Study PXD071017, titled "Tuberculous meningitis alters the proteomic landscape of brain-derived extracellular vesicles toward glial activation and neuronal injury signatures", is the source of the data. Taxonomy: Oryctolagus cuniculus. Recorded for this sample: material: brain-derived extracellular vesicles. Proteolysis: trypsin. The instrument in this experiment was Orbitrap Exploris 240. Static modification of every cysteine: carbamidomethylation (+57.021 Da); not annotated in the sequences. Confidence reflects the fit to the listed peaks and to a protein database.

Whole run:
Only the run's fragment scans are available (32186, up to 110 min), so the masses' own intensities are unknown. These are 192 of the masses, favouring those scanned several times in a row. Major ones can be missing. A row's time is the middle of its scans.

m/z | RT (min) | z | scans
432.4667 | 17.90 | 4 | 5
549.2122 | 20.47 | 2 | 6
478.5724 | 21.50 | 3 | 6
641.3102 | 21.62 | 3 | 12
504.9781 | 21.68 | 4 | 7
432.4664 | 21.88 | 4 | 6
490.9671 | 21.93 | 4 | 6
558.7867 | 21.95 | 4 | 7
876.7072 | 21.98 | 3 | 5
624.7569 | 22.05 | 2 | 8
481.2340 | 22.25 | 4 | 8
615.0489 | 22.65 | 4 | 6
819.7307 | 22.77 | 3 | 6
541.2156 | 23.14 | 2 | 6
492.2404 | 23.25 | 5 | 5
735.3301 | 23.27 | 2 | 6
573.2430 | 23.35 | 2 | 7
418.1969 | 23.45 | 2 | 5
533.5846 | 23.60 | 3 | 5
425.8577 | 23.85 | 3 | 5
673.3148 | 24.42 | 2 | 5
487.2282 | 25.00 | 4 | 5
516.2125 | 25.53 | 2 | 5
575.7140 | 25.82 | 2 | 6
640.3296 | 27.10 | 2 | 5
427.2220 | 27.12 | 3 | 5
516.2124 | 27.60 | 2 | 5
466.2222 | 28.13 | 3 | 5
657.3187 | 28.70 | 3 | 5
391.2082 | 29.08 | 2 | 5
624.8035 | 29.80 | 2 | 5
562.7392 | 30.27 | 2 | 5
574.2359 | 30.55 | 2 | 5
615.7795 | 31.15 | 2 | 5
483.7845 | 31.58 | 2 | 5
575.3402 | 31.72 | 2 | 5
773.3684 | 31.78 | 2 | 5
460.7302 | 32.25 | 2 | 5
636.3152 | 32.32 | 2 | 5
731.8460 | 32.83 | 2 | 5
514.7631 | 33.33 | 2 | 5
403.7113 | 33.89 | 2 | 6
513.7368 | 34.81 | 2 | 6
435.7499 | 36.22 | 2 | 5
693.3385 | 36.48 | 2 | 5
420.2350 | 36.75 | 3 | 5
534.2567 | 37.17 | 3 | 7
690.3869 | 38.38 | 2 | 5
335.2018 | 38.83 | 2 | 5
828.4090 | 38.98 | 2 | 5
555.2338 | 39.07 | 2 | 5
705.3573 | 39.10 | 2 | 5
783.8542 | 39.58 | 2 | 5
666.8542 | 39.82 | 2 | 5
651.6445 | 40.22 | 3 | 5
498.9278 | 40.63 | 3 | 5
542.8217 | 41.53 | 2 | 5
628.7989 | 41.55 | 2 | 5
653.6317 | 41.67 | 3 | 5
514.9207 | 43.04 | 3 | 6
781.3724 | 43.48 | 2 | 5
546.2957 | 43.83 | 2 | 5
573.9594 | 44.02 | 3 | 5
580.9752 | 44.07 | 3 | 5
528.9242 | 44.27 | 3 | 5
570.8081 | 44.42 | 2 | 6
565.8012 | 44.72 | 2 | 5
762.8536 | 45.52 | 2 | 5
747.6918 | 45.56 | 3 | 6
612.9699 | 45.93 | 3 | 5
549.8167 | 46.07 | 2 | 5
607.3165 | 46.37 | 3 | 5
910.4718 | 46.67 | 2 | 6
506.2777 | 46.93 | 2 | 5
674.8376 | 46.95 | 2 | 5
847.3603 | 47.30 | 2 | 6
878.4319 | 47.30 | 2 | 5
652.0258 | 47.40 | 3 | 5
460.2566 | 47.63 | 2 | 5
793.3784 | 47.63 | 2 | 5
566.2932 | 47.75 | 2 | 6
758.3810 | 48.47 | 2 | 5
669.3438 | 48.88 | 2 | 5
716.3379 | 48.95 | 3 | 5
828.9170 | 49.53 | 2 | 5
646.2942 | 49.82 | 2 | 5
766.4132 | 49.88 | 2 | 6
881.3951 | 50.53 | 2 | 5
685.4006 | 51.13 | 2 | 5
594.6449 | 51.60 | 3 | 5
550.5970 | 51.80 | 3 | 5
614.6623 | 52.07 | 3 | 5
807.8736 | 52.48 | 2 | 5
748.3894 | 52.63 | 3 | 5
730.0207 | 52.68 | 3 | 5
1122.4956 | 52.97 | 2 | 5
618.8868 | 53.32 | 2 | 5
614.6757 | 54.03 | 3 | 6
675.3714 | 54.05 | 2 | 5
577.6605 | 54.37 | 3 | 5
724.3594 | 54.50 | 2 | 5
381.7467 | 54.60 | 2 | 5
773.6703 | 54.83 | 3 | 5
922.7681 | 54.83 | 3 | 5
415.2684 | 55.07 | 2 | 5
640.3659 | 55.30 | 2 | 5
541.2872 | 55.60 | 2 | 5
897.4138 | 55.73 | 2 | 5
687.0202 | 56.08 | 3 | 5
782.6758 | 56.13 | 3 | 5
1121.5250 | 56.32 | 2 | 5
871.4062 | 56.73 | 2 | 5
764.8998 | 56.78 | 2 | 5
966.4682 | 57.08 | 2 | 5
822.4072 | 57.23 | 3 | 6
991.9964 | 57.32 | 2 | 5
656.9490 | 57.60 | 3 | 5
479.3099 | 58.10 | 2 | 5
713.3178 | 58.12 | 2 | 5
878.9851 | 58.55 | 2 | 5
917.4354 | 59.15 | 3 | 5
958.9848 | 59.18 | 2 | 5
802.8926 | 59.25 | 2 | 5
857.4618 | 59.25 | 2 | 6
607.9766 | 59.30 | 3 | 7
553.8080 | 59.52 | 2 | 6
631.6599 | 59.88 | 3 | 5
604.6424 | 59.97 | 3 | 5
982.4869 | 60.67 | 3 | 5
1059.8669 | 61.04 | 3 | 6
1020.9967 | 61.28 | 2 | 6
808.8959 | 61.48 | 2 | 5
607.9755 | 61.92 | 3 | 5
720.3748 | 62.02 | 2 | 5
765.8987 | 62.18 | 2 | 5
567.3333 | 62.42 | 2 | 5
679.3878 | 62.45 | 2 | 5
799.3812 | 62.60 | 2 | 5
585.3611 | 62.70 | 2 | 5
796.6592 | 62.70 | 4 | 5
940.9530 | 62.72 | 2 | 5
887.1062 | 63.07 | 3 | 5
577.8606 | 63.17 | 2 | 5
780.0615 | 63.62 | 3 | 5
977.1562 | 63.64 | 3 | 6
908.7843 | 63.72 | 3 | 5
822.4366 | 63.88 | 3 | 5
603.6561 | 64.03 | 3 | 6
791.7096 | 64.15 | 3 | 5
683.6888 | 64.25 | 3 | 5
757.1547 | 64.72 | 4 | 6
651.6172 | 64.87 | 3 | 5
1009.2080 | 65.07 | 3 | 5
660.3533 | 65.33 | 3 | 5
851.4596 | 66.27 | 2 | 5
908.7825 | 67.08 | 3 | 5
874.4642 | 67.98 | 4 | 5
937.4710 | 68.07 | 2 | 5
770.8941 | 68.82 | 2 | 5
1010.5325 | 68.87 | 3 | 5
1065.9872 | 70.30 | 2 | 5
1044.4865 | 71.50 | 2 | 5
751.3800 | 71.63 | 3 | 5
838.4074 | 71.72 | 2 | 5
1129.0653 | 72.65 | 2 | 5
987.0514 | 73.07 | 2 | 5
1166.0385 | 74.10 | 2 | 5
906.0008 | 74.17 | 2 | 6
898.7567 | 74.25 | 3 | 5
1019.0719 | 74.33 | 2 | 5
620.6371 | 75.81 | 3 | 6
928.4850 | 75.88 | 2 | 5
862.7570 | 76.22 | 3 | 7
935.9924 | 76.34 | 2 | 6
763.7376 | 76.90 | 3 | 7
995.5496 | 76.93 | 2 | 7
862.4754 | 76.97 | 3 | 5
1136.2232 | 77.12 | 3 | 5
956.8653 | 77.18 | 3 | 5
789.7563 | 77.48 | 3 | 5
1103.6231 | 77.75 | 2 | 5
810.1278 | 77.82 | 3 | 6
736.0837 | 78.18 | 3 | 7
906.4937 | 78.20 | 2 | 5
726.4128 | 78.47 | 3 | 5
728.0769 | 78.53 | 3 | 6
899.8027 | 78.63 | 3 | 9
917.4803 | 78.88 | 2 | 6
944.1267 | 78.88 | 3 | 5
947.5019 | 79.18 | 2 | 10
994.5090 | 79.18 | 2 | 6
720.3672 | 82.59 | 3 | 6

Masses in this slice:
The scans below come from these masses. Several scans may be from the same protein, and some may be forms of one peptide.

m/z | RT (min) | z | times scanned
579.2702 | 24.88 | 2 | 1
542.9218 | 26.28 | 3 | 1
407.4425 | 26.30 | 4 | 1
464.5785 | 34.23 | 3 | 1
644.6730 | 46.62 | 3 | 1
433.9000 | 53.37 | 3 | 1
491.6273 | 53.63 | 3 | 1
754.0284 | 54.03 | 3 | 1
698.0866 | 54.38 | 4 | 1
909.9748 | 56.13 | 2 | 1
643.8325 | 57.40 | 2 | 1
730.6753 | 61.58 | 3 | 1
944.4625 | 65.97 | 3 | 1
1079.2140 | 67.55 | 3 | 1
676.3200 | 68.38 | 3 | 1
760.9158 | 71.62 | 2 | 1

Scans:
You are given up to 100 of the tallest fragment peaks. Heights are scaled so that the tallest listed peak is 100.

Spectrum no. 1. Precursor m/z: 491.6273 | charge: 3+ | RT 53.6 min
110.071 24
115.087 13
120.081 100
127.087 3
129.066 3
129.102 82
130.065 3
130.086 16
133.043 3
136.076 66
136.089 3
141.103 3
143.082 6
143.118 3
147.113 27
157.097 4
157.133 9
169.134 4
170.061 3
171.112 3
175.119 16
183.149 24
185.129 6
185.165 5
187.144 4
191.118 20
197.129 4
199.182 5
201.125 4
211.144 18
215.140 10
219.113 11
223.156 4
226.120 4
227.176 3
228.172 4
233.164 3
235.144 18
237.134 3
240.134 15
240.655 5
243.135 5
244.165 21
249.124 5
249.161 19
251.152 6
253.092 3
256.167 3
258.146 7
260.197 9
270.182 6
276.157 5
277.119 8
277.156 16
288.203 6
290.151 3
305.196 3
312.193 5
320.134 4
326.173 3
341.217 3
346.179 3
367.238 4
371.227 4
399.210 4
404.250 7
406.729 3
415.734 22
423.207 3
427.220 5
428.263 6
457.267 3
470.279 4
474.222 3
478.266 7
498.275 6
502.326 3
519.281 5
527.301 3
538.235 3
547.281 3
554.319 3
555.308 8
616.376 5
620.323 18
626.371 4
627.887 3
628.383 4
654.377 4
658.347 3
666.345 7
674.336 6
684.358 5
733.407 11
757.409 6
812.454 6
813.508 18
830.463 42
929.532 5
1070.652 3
Interpretation: FAALEKPTLLELK
Estimated confidence: secure
From: Spectrin beta chain (SPTB, G1SD01)
Peak labels: 120.081 = immonium F; 129.102 = y1-H2O; 130.086 = y1-NH3; 147.113 = y1; 191.118 = a2; 219.113 = b2; 256.167 = int. AAL; 260.197 = y2; 290.151 = b3; 312.193 = int. PTL; 371.227 = y3-H2O; 457.267 = int. TLLE; 502.326 = y4; 554.319 = int. PTLLE; 627.887 = y11^2+; 628.383 = y11^2+ M+1; 813.508 = y7; 1070.652 = y9
Likely interfering peptide: MKPLMGVIYVPLTDKEK/4 at m/z 491.28, with 276.157 = y2; 404.250 = y3; 470.279 = b4; 519.281 = y4; 620.323 = y5; 658.347 = b6; 733.407 = y6; 757.409 = b7; 830.463 = y7; 929.532 = y8

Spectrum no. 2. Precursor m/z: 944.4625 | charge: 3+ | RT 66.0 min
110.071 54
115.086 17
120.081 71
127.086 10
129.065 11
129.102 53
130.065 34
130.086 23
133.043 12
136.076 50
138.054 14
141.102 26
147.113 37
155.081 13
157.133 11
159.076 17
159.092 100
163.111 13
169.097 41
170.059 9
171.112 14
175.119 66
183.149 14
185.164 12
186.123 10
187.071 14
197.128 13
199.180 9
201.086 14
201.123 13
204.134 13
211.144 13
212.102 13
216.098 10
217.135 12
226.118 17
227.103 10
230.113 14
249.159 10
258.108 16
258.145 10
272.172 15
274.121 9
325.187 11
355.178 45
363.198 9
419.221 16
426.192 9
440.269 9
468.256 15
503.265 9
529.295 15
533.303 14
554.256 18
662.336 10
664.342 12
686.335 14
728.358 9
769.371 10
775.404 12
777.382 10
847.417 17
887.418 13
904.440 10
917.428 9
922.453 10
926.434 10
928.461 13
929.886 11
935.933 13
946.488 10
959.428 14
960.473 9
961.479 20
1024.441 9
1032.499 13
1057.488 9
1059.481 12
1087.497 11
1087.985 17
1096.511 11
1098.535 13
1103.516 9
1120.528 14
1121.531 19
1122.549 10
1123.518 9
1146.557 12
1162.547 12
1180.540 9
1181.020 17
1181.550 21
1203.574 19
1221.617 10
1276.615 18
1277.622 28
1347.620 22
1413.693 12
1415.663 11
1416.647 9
Interpretation: KEELGELFAEGPALGEEAGEADLSIEK
Estimated confidence: probable
From: Spectrin beta chain (SPTB, G1SD01)
Peak labels: 120.081 = immonium F; 129.102 = y1-H2O; 130.086 = y1-NH3; 147.113 = y1; 258.145 = b2; 686.335 = b6; 887.418 = y8-NH3; 928.461 = b8-H2O; 946.488 = b8; 961.479 = y9; 1146.557 = b10; 1203.574 = b11; 1347.620 = y13

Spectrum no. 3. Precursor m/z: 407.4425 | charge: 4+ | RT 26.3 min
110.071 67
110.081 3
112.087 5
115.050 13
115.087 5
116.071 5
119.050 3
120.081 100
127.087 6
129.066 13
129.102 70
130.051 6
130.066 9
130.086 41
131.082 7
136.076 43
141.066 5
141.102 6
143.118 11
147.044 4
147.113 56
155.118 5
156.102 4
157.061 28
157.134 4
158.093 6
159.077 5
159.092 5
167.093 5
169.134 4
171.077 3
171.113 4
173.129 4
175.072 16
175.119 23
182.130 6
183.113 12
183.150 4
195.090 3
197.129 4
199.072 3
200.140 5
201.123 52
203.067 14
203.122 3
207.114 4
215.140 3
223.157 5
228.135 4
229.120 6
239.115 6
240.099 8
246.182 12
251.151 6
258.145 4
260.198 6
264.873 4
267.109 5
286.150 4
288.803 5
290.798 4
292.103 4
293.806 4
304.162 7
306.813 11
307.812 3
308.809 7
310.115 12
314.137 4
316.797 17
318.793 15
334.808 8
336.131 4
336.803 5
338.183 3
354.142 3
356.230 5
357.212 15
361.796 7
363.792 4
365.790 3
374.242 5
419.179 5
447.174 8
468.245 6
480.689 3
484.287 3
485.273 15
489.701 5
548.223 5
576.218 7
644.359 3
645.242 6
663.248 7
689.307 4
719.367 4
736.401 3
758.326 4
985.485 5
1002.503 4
Interpretation: SDIDGHHESFQQVK
Estimated confidence: secure
From: Spectrin beta chain (SPTB, G1SD01)
Peak labels: 110.071 = immonium H; 120.081 = immonium F; 129.102 = y1-H2O; 130.086 = y1-NH3; 147.113 = y1; 175.072 = a2; 203.067 = b2; 246.182 = y2; 310.115 = int. DGH; 336.131 = int. HES-H2O; 354.142 = int. HES; 356.230 = y3-H2O; 357.212 = y3-NH3; 374.242 = y3; 447.174 = int. DGHH; 484.287 = y4-H2O; 485.273 = y4-NH3; 489.701 = b9^2+; 736.401 = y6; 985.485 = y8-NH3; 1002.503 = y8

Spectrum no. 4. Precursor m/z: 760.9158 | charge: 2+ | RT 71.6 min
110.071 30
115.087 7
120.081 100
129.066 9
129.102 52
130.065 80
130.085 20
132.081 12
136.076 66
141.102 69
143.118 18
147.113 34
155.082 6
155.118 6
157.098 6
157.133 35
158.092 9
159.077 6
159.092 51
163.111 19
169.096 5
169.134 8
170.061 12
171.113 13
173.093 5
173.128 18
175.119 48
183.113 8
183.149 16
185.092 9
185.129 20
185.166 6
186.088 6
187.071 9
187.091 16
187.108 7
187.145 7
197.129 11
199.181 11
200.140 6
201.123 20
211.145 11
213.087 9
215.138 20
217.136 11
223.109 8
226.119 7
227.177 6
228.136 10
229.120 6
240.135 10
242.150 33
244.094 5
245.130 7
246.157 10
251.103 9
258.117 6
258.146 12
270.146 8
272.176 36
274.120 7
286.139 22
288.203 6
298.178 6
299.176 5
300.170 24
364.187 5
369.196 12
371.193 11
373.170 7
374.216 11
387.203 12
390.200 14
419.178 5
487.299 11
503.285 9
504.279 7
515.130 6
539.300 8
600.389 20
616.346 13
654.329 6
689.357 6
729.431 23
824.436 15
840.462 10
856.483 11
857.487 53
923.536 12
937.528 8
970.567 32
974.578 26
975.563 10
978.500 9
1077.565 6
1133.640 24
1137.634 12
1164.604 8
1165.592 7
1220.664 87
Interpretation: LWSYLQELLQAR selected as M+1
Estimated confidence: secure
From: Spectrin beta chain (SPTB, G1SD01)
Peak labels: 136.076 = immonium Y; 158.092 = y1-NH3; 159.092 = immonium W; 175.119 = y1; 246.157 = y2; 272.176 = a2; 300.170 = b2; 364.187 = int. SYL; 369.196 = b3-H2O; 371.193 = int. LQE; 374.216 = y3; 387.203 = b3; 487.299 = y4; 600.389 = y5; 729.431 = y6; 840.462 = y7-NH3; 857.487 = y7; 970.567 = y8; 1133.640 = y9; 1220.664 = y10

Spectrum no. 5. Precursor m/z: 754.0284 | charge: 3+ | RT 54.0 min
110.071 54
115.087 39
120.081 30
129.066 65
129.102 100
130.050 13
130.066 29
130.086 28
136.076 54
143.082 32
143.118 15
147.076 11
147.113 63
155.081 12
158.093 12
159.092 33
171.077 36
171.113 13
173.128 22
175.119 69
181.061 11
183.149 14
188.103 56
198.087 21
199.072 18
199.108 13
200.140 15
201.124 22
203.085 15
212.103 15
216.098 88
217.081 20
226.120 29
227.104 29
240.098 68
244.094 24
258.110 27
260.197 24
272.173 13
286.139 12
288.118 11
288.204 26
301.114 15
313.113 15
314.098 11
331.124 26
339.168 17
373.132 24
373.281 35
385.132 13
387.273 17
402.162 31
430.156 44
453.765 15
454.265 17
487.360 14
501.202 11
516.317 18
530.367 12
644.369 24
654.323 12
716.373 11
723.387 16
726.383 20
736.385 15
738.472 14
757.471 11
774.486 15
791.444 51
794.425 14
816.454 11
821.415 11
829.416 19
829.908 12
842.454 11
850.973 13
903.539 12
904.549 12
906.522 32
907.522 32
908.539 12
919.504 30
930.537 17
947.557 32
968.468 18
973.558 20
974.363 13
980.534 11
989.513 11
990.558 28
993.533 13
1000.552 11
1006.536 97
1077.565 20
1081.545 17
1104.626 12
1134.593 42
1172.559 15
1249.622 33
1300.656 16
Interpretation: EQVASSPEMGQDFDHVTLLR selected as M+1
Estimated confidence: probable
From: Spectrin beta chain (SPTB, G1SD01)
Peak labels: 110.071 = immonium H; 120.081 = immonium F; 158.093 = y1-NH3; 175.119 = y1; 240.098 = b2-H2O; 258.110 = b2; 288.204 = y2; 339.168 = b3-H2O; 738.472 = y6; 829.416 = y14^2+; 1000.552 = y8; 1300.656 = y11

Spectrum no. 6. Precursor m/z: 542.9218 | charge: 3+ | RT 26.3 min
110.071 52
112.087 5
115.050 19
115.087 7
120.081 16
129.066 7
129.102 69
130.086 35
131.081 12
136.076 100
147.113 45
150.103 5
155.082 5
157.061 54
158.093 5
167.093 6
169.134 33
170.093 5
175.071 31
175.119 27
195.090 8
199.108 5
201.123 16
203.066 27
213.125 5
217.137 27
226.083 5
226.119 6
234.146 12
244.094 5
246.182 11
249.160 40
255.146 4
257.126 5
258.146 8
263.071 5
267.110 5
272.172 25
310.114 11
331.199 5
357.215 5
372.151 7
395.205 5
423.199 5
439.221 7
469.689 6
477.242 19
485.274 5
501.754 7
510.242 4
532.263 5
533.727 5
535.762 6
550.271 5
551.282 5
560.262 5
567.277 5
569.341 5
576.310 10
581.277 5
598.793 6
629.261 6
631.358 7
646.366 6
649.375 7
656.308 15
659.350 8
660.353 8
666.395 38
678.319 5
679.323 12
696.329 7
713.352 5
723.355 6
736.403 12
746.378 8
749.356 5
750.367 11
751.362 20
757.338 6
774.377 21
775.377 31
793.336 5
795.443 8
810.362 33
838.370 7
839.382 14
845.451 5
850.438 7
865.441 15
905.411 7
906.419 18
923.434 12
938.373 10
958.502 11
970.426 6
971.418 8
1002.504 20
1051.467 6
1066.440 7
Same neutral mass as scan 3, in a different charge state and at about the same time. Recurring here: that scan's b2, y1, y2, y6 and y8.
Interpretation: SDIDGHHESFQQVK
Estimated confidence: secure
From: Spectrin beta chain (SPTB, G1SD01)
Peak labels: 110.071 = immonium H; 120.081 = immonium F; 129.102 = y1-H2O; 130.086 = y1-NH3; 147.113 = y1; 175.071 = a2; 203.066 = b2; 246.182 = y2; 310.114 = int. DGH; 357.215 = y3-NH3; 423.199 = int. IDGH; 485.274 = y4-NH3; 501.754 = y8^2+; 598.793 = y10^2+; 656.308 = y11^2+; 736.403 = y6; 865.441 = y7; 1002.504 = y8

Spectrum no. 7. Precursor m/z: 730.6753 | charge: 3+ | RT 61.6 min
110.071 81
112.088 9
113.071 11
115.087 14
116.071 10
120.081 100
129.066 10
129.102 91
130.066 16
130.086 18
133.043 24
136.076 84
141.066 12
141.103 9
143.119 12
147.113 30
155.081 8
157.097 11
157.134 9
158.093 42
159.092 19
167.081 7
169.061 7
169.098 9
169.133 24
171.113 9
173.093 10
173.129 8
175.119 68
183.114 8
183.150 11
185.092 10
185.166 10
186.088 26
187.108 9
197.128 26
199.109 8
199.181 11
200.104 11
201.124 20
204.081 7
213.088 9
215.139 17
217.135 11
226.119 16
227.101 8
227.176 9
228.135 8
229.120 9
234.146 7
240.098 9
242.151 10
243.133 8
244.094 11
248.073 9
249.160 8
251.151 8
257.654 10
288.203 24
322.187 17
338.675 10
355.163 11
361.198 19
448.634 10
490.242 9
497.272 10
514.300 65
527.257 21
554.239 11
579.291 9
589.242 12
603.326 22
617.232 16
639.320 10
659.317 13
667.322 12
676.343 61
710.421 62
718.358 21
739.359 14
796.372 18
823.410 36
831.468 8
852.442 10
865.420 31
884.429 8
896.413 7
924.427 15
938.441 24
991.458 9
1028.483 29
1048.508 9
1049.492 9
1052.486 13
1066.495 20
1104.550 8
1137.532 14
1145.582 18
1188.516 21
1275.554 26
Interpretation: GVMEHLEQQAQDFPQEFR selected as M+1
Estimated confidence: secure
From: Spectrin beta chain (SPTB, G1SD01)
Peak labels: 110.071 = immonium H; 112.088 = immonium R-NH3; 120.081 = immonium F; 129.102 = a2; 157.097 = b2; 158.093 = y1-NH3; 175.119 = y1; 226.119 = y3^2+; 322.187 = y2; 338.675 = y5^2+; 355.163 = int. PQE; 554.239 = b5; 579.291 = y4; 659.317 = y5-NH3; 667.322 = b6; 676.343 = y5; 796.372 = b7; 823.410 = y6; 924.427 = b8; 938.441 = y7; 1052.486 = b9; 1066.495 = y8; 1137.532 = y9

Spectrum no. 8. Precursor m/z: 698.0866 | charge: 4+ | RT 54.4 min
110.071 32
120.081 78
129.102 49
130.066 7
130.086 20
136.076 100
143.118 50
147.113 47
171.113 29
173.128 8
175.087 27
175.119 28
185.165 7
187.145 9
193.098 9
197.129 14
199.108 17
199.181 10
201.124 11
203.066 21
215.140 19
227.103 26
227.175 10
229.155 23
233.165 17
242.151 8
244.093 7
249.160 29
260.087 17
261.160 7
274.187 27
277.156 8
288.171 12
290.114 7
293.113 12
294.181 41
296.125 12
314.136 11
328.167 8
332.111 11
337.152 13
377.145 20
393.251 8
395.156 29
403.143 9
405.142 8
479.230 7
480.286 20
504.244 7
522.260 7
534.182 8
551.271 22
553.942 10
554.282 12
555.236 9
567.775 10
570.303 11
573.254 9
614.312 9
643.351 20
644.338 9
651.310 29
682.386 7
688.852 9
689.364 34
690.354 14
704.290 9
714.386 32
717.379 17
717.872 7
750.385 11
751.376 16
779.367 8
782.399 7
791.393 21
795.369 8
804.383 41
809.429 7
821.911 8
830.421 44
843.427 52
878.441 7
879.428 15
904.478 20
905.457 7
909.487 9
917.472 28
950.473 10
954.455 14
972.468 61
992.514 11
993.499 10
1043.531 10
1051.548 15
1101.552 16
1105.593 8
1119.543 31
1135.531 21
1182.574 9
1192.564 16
Interpretation: AVASEDMPESLPEAEQLLQHHQAMK
Estimated confidence: secure
From: Spectrin beta chain (SPTB, G1SD01)
Peak labels: 110.071 = immonium H; 129.102 = y1-H2O; 130.086 = y1-NH3; 143.118 = a2; 147.113 = y1; 171.113 = b2; 242.151 = b3; 553.942 = y14^3+; 555.236 = b6-H2O; 573.254 = b6; 614.312 = y5; 704.290 = b7; 717.379 = y12^2+; 751.376 = y6; 821.911 = y14-NH3^2+; 830.421 = y14^2+; 878.441 = y15-NH3^2+; 879.428 = y7; 992.514 = y8; 1043.531 = y18^2+; 1105.593 = y9

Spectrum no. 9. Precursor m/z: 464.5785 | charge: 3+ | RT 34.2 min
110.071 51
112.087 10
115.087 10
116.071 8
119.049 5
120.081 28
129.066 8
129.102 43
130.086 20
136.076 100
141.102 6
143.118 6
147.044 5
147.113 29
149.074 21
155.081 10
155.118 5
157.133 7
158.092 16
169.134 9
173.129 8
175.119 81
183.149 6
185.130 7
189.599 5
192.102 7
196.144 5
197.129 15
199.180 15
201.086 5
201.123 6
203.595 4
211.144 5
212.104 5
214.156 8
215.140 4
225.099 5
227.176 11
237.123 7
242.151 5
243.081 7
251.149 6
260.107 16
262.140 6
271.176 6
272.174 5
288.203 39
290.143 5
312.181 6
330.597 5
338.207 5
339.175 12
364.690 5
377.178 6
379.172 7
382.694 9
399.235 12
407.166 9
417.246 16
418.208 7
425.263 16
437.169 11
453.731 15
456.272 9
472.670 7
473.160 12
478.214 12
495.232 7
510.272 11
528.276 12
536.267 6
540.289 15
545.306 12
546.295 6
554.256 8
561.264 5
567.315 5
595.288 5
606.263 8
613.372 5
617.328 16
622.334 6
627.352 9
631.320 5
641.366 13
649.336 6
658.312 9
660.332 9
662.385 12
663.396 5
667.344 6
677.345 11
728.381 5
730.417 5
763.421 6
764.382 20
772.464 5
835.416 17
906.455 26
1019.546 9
Interpretation: MQLLAASHDLHR
Estimated confidence: secure
From: Spectrin beta chain (SPTB, G1SD01)
Peak labels: 110.071 = immonium H; 112.087 = immonium R-NH3; 158.092 = y1-NH3; 175.119 = y1; 243.081 = b2-NH3; 260.107 = b2; 312.181 = y2; 339.175 = y5^2+; 382.694 = y6^2+; 418.208 = y7^2+; 425.263 = y3; 453.731 = y8^2+; 510.272 = y9^2+; 540.289 = y4; 622.334 = y11-NH3^2+; 677.345 = y5; 764.382 = y6; 835.416 = y7; 906.455 = y8; 1019.546 = y9

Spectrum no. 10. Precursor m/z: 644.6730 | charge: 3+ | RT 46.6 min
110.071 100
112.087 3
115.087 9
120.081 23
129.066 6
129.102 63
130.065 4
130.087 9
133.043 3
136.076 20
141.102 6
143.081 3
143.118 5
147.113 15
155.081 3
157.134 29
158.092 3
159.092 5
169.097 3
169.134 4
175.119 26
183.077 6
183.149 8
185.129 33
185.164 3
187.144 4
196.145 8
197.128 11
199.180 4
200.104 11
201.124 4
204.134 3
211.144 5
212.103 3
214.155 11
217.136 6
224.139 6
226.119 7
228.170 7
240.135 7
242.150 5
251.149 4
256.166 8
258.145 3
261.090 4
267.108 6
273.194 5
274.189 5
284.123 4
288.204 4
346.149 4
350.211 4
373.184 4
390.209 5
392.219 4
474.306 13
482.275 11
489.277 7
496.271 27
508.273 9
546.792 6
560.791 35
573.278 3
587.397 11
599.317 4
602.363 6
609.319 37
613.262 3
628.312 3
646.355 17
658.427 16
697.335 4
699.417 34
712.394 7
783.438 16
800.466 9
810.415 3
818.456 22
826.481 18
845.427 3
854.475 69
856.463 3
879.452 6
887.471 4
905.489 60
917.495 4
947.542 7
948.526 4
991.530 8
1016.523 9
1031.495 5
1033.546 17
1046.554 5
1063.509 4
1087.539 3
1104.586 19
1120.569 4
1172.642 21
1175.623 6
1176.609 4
Interpretation: QLMEEKPQFTPLVSQR selected as M+1
Estimated confidence: secure
From: Spectrin beta chain (SPTB, G1SD01)
Peak labels: 112.087 = immonium R-NH3; 120.081 = immonium F; 158.092 = y1-NH3; 175.119 = y1; 214.155 = a2; 224.139 = b2-H2O; 242.150 = b2; 350.211 = y6^2+; 373.184 = b3; 390.209 = y3; 392.219 = y7-NH3^2+; 489.277 = y4; 602.363 = y5; 613.262 = b5-H2O; 699.417 = y6; 783.438 = y7-NH3; 800.466 = y7; 845.427 = y14^2+; 947.542 = y8; 1172.642 = y10

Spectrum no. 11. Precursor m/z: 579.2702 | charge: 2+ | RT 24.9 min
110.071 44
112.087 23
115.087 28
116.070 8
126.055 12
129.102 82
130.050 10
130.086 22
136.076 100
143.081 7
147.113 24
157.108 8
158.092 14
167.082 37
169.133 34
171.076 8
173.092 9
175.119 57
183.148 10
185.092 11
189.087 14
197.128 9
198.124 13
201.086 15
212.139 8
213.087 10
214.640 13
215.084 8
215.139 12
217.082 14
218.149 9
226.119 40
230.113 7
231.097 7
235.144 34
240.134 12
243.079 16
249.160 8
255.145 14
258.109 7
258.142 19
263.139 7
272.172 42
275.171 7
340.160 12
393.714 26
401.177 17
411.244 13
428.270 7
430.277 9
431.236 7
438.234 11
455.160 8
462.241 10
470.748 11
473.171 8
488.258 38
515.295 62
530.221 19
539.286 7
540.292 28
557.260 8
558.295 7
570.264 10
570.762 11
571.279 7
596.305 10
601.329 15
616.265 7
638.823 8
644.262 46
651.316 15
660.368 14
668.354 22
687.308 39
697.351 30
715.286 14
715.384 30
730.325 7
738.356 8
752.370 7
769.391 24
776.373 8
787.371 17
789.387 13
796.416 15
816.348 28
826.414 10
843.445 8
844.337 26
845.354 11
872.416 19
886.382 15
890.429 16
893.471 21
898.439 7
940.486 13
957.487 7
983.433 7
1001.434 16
Interpretation: [Gln->pyro-Glu]-QMETQERPR
Estimated confidence: secure
From: Spectrin beta chain (SPTB, G1SD01)
Peak labels: 112.087 = immonium R-NH3; 157.108 = y1-H2O; 158.092 = y1-NH3; 175.119 = y1; 215.084 = a2; 243.079 = b2; 255.145 = y2-NH3; 272.172 = y2; 393.714 = y6^2+; 411.244 = y3-NH3; 428.270 = y3; 455.160 = b4-H2O; 473.171 = b4; 540.292 = y4-NH3; 570.264 = parent-H2O^2+; 570.762 = parent-NH3^2+; 668.354 = y5-NH3; 769.391 = y6-NH3; 886.382 = b7; 898.439 = y7-NH3; 983.433 = b8

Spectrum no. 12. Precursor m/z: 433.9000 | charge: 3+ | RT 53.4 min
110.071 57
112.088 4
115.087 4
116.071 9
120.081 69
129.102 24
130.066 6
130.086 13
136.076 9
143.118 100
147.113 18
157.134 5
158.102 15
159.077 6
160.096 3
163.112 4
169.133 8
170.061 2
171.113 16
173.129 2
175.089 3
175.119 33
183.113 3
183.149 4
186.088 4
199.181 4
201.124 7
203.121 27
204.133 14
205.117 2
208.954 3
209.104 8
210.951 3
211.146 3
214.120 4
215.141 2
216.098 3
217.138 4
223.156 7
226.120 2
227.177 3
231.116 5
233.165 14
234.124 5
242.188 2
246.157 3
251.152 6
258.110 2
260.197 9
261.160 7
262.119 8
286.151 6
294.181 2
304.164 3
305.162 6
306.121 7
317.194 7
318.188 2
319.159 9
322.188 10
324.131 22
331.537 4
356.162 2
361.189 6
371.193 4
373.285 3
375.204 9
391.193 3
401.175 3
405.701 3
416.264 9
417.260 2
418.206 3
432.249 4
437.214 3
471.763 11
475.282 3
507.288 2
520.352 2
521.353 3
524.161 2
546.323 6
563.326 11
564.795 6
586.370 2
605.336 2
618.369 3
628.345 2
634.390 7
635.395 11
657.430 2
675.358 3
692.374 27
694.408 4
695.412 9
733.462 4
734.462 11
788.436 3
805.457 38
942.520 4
Interpretation: GLDAHLEQIFR selected as M+1
Estimated confidence: secure
From: Spectrin beta chain (SPTB, G1SD01)
Peak labels: 110.071 = immonium H; 112.088 = immonium R-NH3; 120.081 = immonium F; 143.118 = a2; 171.113 = b2; 175.119 = y1; 209.104 = int. AH; 223.156 = int. HL-CO; 233.165 = int. IF-CO; 251.152 = int. HL; 258.110 = int. EQ; 261.160 = int. IF; 304.164 = b6^2+; 305.162 = y2-NH3; 322.188 = y2; 324.131 = int. DAH; 371.193 = int. LEQ; 417.260 = y3-H2O; 437.214 = int. LDAH; 471.763 = y7^2+; 507.288 = y8^2+; 563.326 = y4; 564.795 = y9^2+; 692.374 = y5; 788.436 = y6-NH3; 805.457 = y6; 942.520 = y7

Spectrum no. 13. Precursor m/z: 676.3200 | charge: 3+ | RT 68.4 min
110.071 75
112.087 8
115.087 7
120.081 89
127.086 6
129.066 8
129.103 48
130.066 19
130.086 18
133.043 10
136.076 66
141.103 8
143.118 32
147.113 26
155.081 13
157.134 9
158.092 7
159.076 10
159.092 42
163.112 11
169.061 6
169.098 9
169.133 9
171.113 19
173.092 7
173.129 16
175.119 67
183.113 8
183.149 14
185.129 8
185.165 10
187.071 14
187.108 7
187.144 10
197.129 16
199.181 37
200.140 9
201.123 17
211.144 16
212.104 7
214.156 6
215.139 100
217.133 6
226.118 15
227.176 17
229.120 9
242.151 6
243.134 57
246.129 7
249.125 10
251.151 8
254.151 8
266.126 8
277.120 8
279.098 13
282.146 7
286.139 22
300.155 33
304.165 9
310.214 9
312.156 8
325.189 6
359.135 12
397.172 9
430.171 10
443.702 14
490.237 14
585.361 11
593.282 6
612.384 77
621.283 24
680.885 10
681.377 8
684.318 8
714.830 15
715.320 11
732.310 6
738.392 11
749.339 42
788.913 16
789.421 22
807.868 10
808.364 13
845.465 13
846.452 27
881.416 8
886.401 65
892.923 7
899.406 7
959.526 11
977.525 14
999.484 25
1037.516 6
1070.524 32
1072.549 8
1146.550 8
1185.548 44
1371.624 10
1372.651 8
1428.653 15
Interpretation: LEGLDAGWDALHQMWER
Estimated confidence: secure
From: Spectrin beta chain (SPTB, G1SD01)
Peak labels: 110.071 = immonium H; 112.087 = immonium R-NH3; 158.092 = y1-NH3; 159.092 = immonium W; 175.119 = y1; 215.139 = a2; 243.134 = b2; 282.146 = b3-H2O; 286.139 = int. GLD; 300.155 = b3; 304.165 = y2; 359.135 = int. GWD; 430.171 = int. DAGW; 443.702 = y6^2+; 490.237 = y3; 593.282 = y9^2+; 621.283 = y4; 714.830 = y11^2+; 732.310 = y5-NH3; 749.339 = y5; 807.868 = y13^2+; 808.364 = y13^2+ M+1; 886.401 = y6; 892.923 = y15^2+; 999.484 = y7; 1070.524 = y8; 1185.548 = y9; 1371.624 = y10; 1428.653 = y11

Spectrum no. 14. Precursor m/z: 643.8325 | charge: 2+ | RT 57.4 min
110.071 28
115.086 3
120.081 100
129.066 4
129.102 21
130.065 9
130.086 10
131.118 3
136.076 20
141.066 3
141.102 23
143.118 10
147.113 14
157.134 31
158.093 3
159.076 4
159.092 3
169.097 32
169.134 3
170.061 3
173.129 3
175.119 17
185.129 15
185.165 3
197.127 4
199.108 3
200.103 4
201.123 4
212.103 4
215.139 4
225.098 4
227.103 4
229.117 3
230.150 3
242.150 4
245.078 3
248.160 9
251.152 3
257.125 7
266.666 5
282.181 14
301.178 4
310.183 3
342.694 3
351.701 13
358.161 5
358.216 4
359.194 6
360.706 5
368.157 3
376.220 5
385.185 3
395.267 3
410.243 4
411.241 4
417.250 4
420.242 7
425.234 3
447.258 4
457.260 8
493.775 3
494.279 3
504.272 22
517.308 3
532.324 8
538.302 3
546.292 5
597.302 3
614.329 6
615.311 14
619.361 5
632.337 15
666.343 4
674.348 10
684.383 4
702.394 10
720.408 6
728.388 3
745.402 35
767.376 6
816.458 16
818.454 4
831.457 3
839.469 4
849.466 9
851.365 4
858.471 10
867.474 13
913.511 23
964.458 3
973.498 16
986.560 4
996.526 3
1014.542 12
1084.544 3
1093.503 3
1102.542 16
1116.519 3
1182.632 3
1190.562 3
Interpretation: ALEDLAQELER
Estimated confidence: probable
From: Spectrin beta chain (SPTB, G1SD01)
Peak labels: 157.134 = a2; 158.093 = y1-NH3; 175.119 = y1; 185.129 = b2; 417.250 = y3; 546.292 = y4; 674.348 = y5; 858.471 = y7; 973.498 = y8; 1102.542 = y9

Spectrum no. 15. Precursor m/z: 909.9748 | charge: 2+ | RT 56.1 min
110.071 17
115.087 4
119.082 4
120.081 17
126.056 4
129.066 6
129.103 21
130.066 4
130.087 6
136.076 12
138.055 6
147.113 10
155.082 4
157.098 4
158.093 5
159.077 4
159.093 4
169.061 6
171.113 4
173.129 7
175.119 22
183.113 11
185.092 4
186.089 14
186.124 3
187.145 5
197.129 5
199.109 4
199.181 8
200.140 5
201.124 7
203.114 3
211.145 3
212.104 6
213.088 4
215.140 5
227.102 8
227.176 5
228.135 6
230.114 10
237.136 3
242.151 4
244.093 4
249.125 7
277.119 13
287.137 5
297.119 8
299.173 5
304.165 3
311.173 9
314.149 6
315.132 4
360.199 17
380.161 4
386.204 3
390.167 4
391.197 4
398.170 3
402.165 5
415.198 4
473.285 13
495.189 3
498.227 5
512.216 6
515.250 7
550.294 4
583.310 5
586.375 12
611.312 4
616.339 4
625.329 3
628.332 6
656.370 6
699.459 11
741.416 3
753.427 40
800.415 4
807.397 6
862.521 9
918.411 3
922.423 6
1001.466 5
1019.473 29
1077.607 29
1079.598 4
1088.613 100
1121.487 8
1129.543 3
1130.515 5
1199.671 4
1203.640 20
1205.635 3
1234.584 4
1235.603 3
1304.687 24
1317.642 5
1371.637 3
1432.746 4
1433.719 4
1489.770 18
Interpretation: VTQGQTDPEYLLLGQR selected as M+1
Estimated confidence: secure
From: Spectrin beta chain (SPTB, G1SD01)
Peak labels: 136.076 = immonium Y; 158.093 = y1-NH3; 173.129 = a2; 175.119 = y1; 183.113 = b2-H2O; 201.124 = b2; 287.137 = int. TQG; 299.173 = int. LGQ; 311.173 = b3-H2O; 314.149 = int. QGQ; 360.199 = y3; 386.204 = b4; 390.167 = int. PEY; 402.165 = int. GQTD; 415.198 = int. TQGQ; 473.285 = y4; 616.339 = int. PEYLL; 699.459 = y6; 800.415 = y14-H2O^2+; 862.521 = y7; 1088.613 = y9; 1203.640 = y10; 1304.687 = y11; 1432.746 = y12; 1489.770 = y13

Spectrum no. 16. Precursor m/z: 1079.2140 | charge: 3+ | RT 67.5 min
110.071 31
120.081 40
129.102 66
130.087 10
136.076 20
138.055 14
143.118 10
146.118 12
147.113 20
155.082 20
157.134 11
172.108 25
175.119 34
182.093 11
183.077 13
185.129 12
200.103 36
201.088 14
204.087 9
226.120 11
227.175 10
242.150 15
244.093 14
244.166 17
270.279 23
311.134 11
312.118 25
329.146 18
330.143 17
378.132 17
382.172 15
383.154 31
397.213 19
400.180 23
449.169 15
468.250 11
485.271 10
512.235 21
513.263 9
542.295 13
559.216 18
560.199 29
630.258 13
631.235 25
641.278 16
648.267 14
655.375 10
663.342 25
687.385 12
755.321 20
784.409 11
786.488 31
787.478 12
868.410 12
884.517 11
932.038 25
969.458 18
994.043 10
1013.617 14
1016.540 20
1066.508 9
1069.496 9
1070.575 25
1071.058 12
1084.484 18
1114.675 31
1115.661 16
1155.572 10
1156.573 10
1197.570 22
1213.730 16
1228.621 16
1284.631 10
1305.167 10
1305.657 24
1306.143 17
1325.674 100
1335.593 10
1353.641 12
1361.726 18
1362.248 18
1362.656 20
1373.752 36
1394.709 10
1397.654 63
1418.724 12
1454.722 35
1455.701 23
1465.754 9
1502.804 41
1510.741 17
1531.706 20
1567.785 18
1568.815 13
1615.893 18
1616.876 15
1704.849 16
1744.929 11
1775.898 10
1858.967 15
Interpretation: QAEAILSNQEYVLAHLEPPDSLEAAEAGIR selected as M+1
Estimated confidence: favoured
Next best: QAEAILSN[Deamidated]QEYVLAHLEPPDSLEAAEAGIR [outside chance]
Deamidation and a 13C precursor both add about 1 Da.
From: Spectrin beta chain (SPTB, G1SD01)
Peak labels (best match): 110.071 = immonium H; 136.076 = immonium Y; 172.108 = a2; 175.119 = y1; 182.093 = b2-H2O; 183.077 = b2-NH3; 200.103 = b2; 242.150 = int. AGI; 311.134 = b3-H2O; 312.118 = b3-NH3; 329.146 = b3; 330.143 = int. SNQ; 382.172 = b4-H2O; 383.154 = b4-NH3; 400.180 = b4; 485.271 = a5; 513.263 = b5; 663.342 = y13^2+; 687.385 = y7; 784.409 = y15^2+; 1016.540 = y10; 1066.508 = b10-H2O; 1228.621 = y12; 1305.167 = y24^2+; 1305.657 = y24^2+ M+1; 1325.674 = y13; 1454.722 = y14; 1567.785 = y15; 1704.849 = y16; 1775.898 = y17

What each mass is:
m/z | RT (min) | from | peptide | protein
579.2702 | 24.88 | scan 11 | [Gln->pyro-Glu]-QMETQERPR | SPTB
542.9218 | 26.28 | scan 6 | SDIDGHHESFQQVK | SPTB
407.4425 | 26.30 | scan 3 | SDIDGHHESFQQVK | SPTB
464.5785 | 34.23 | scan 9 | MQLLAASHDLHR | SPTB
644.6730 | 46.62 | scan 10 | QLMEEKPQFTPLVSQR selected as M+1 | SPTB
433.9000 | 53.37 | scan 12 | GLDAHLEQIFR selected as M+1 | SPTB
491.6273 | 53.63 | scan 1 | FAALEKPTLLELK | SPTB
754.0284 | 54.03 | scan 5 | EQVASSPEMGQDFDHVTLLR selected as M+1 | SPTB
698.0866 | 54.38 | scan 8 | AVASEDMPESLPEAEQLLQHHQAMK | SPTB
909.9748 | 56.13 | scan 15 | VTQGQTDPEYLLLGQR selected as M+1 | SPTB
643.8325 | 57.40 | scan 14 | ALEDLAQELER | SPTB
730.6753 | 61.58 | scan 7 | GVMEHLEQQAQDFPQEFR selected as M+1 | SPTB
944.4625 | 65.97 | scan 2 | KEELGELFAEGPALGEEAGEADLSIEK | SPTB
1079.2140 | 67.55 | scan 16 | QAEAILSNQEYVLAHLEPPDSLEAAEAGIR selected as M+1 (uncertain) | SPTB
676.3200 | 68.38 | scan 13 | LEGLDAGWDALHQMWER | SPTB
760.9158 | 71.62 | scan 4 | LWSYLQELLQAR selected as M+1 | SPTB

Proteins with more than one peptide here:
- Scans 1, 2, 3, 4, 5, 6, 7, 8, 9, 10, 11, 12, 13, 14, 15 and 16: 15 peptides of Spectrin beta chain (SPTB, G1SD01). These scans cover residues 480-490, 509-520, 688-698, 797-814, 1037-1075, 1081-1113, 1133-1162, 1292-1307, 1386-1412, 1664-1683, 1744-1755, 1879-1887 and 2019-2031 of its 2283 residues.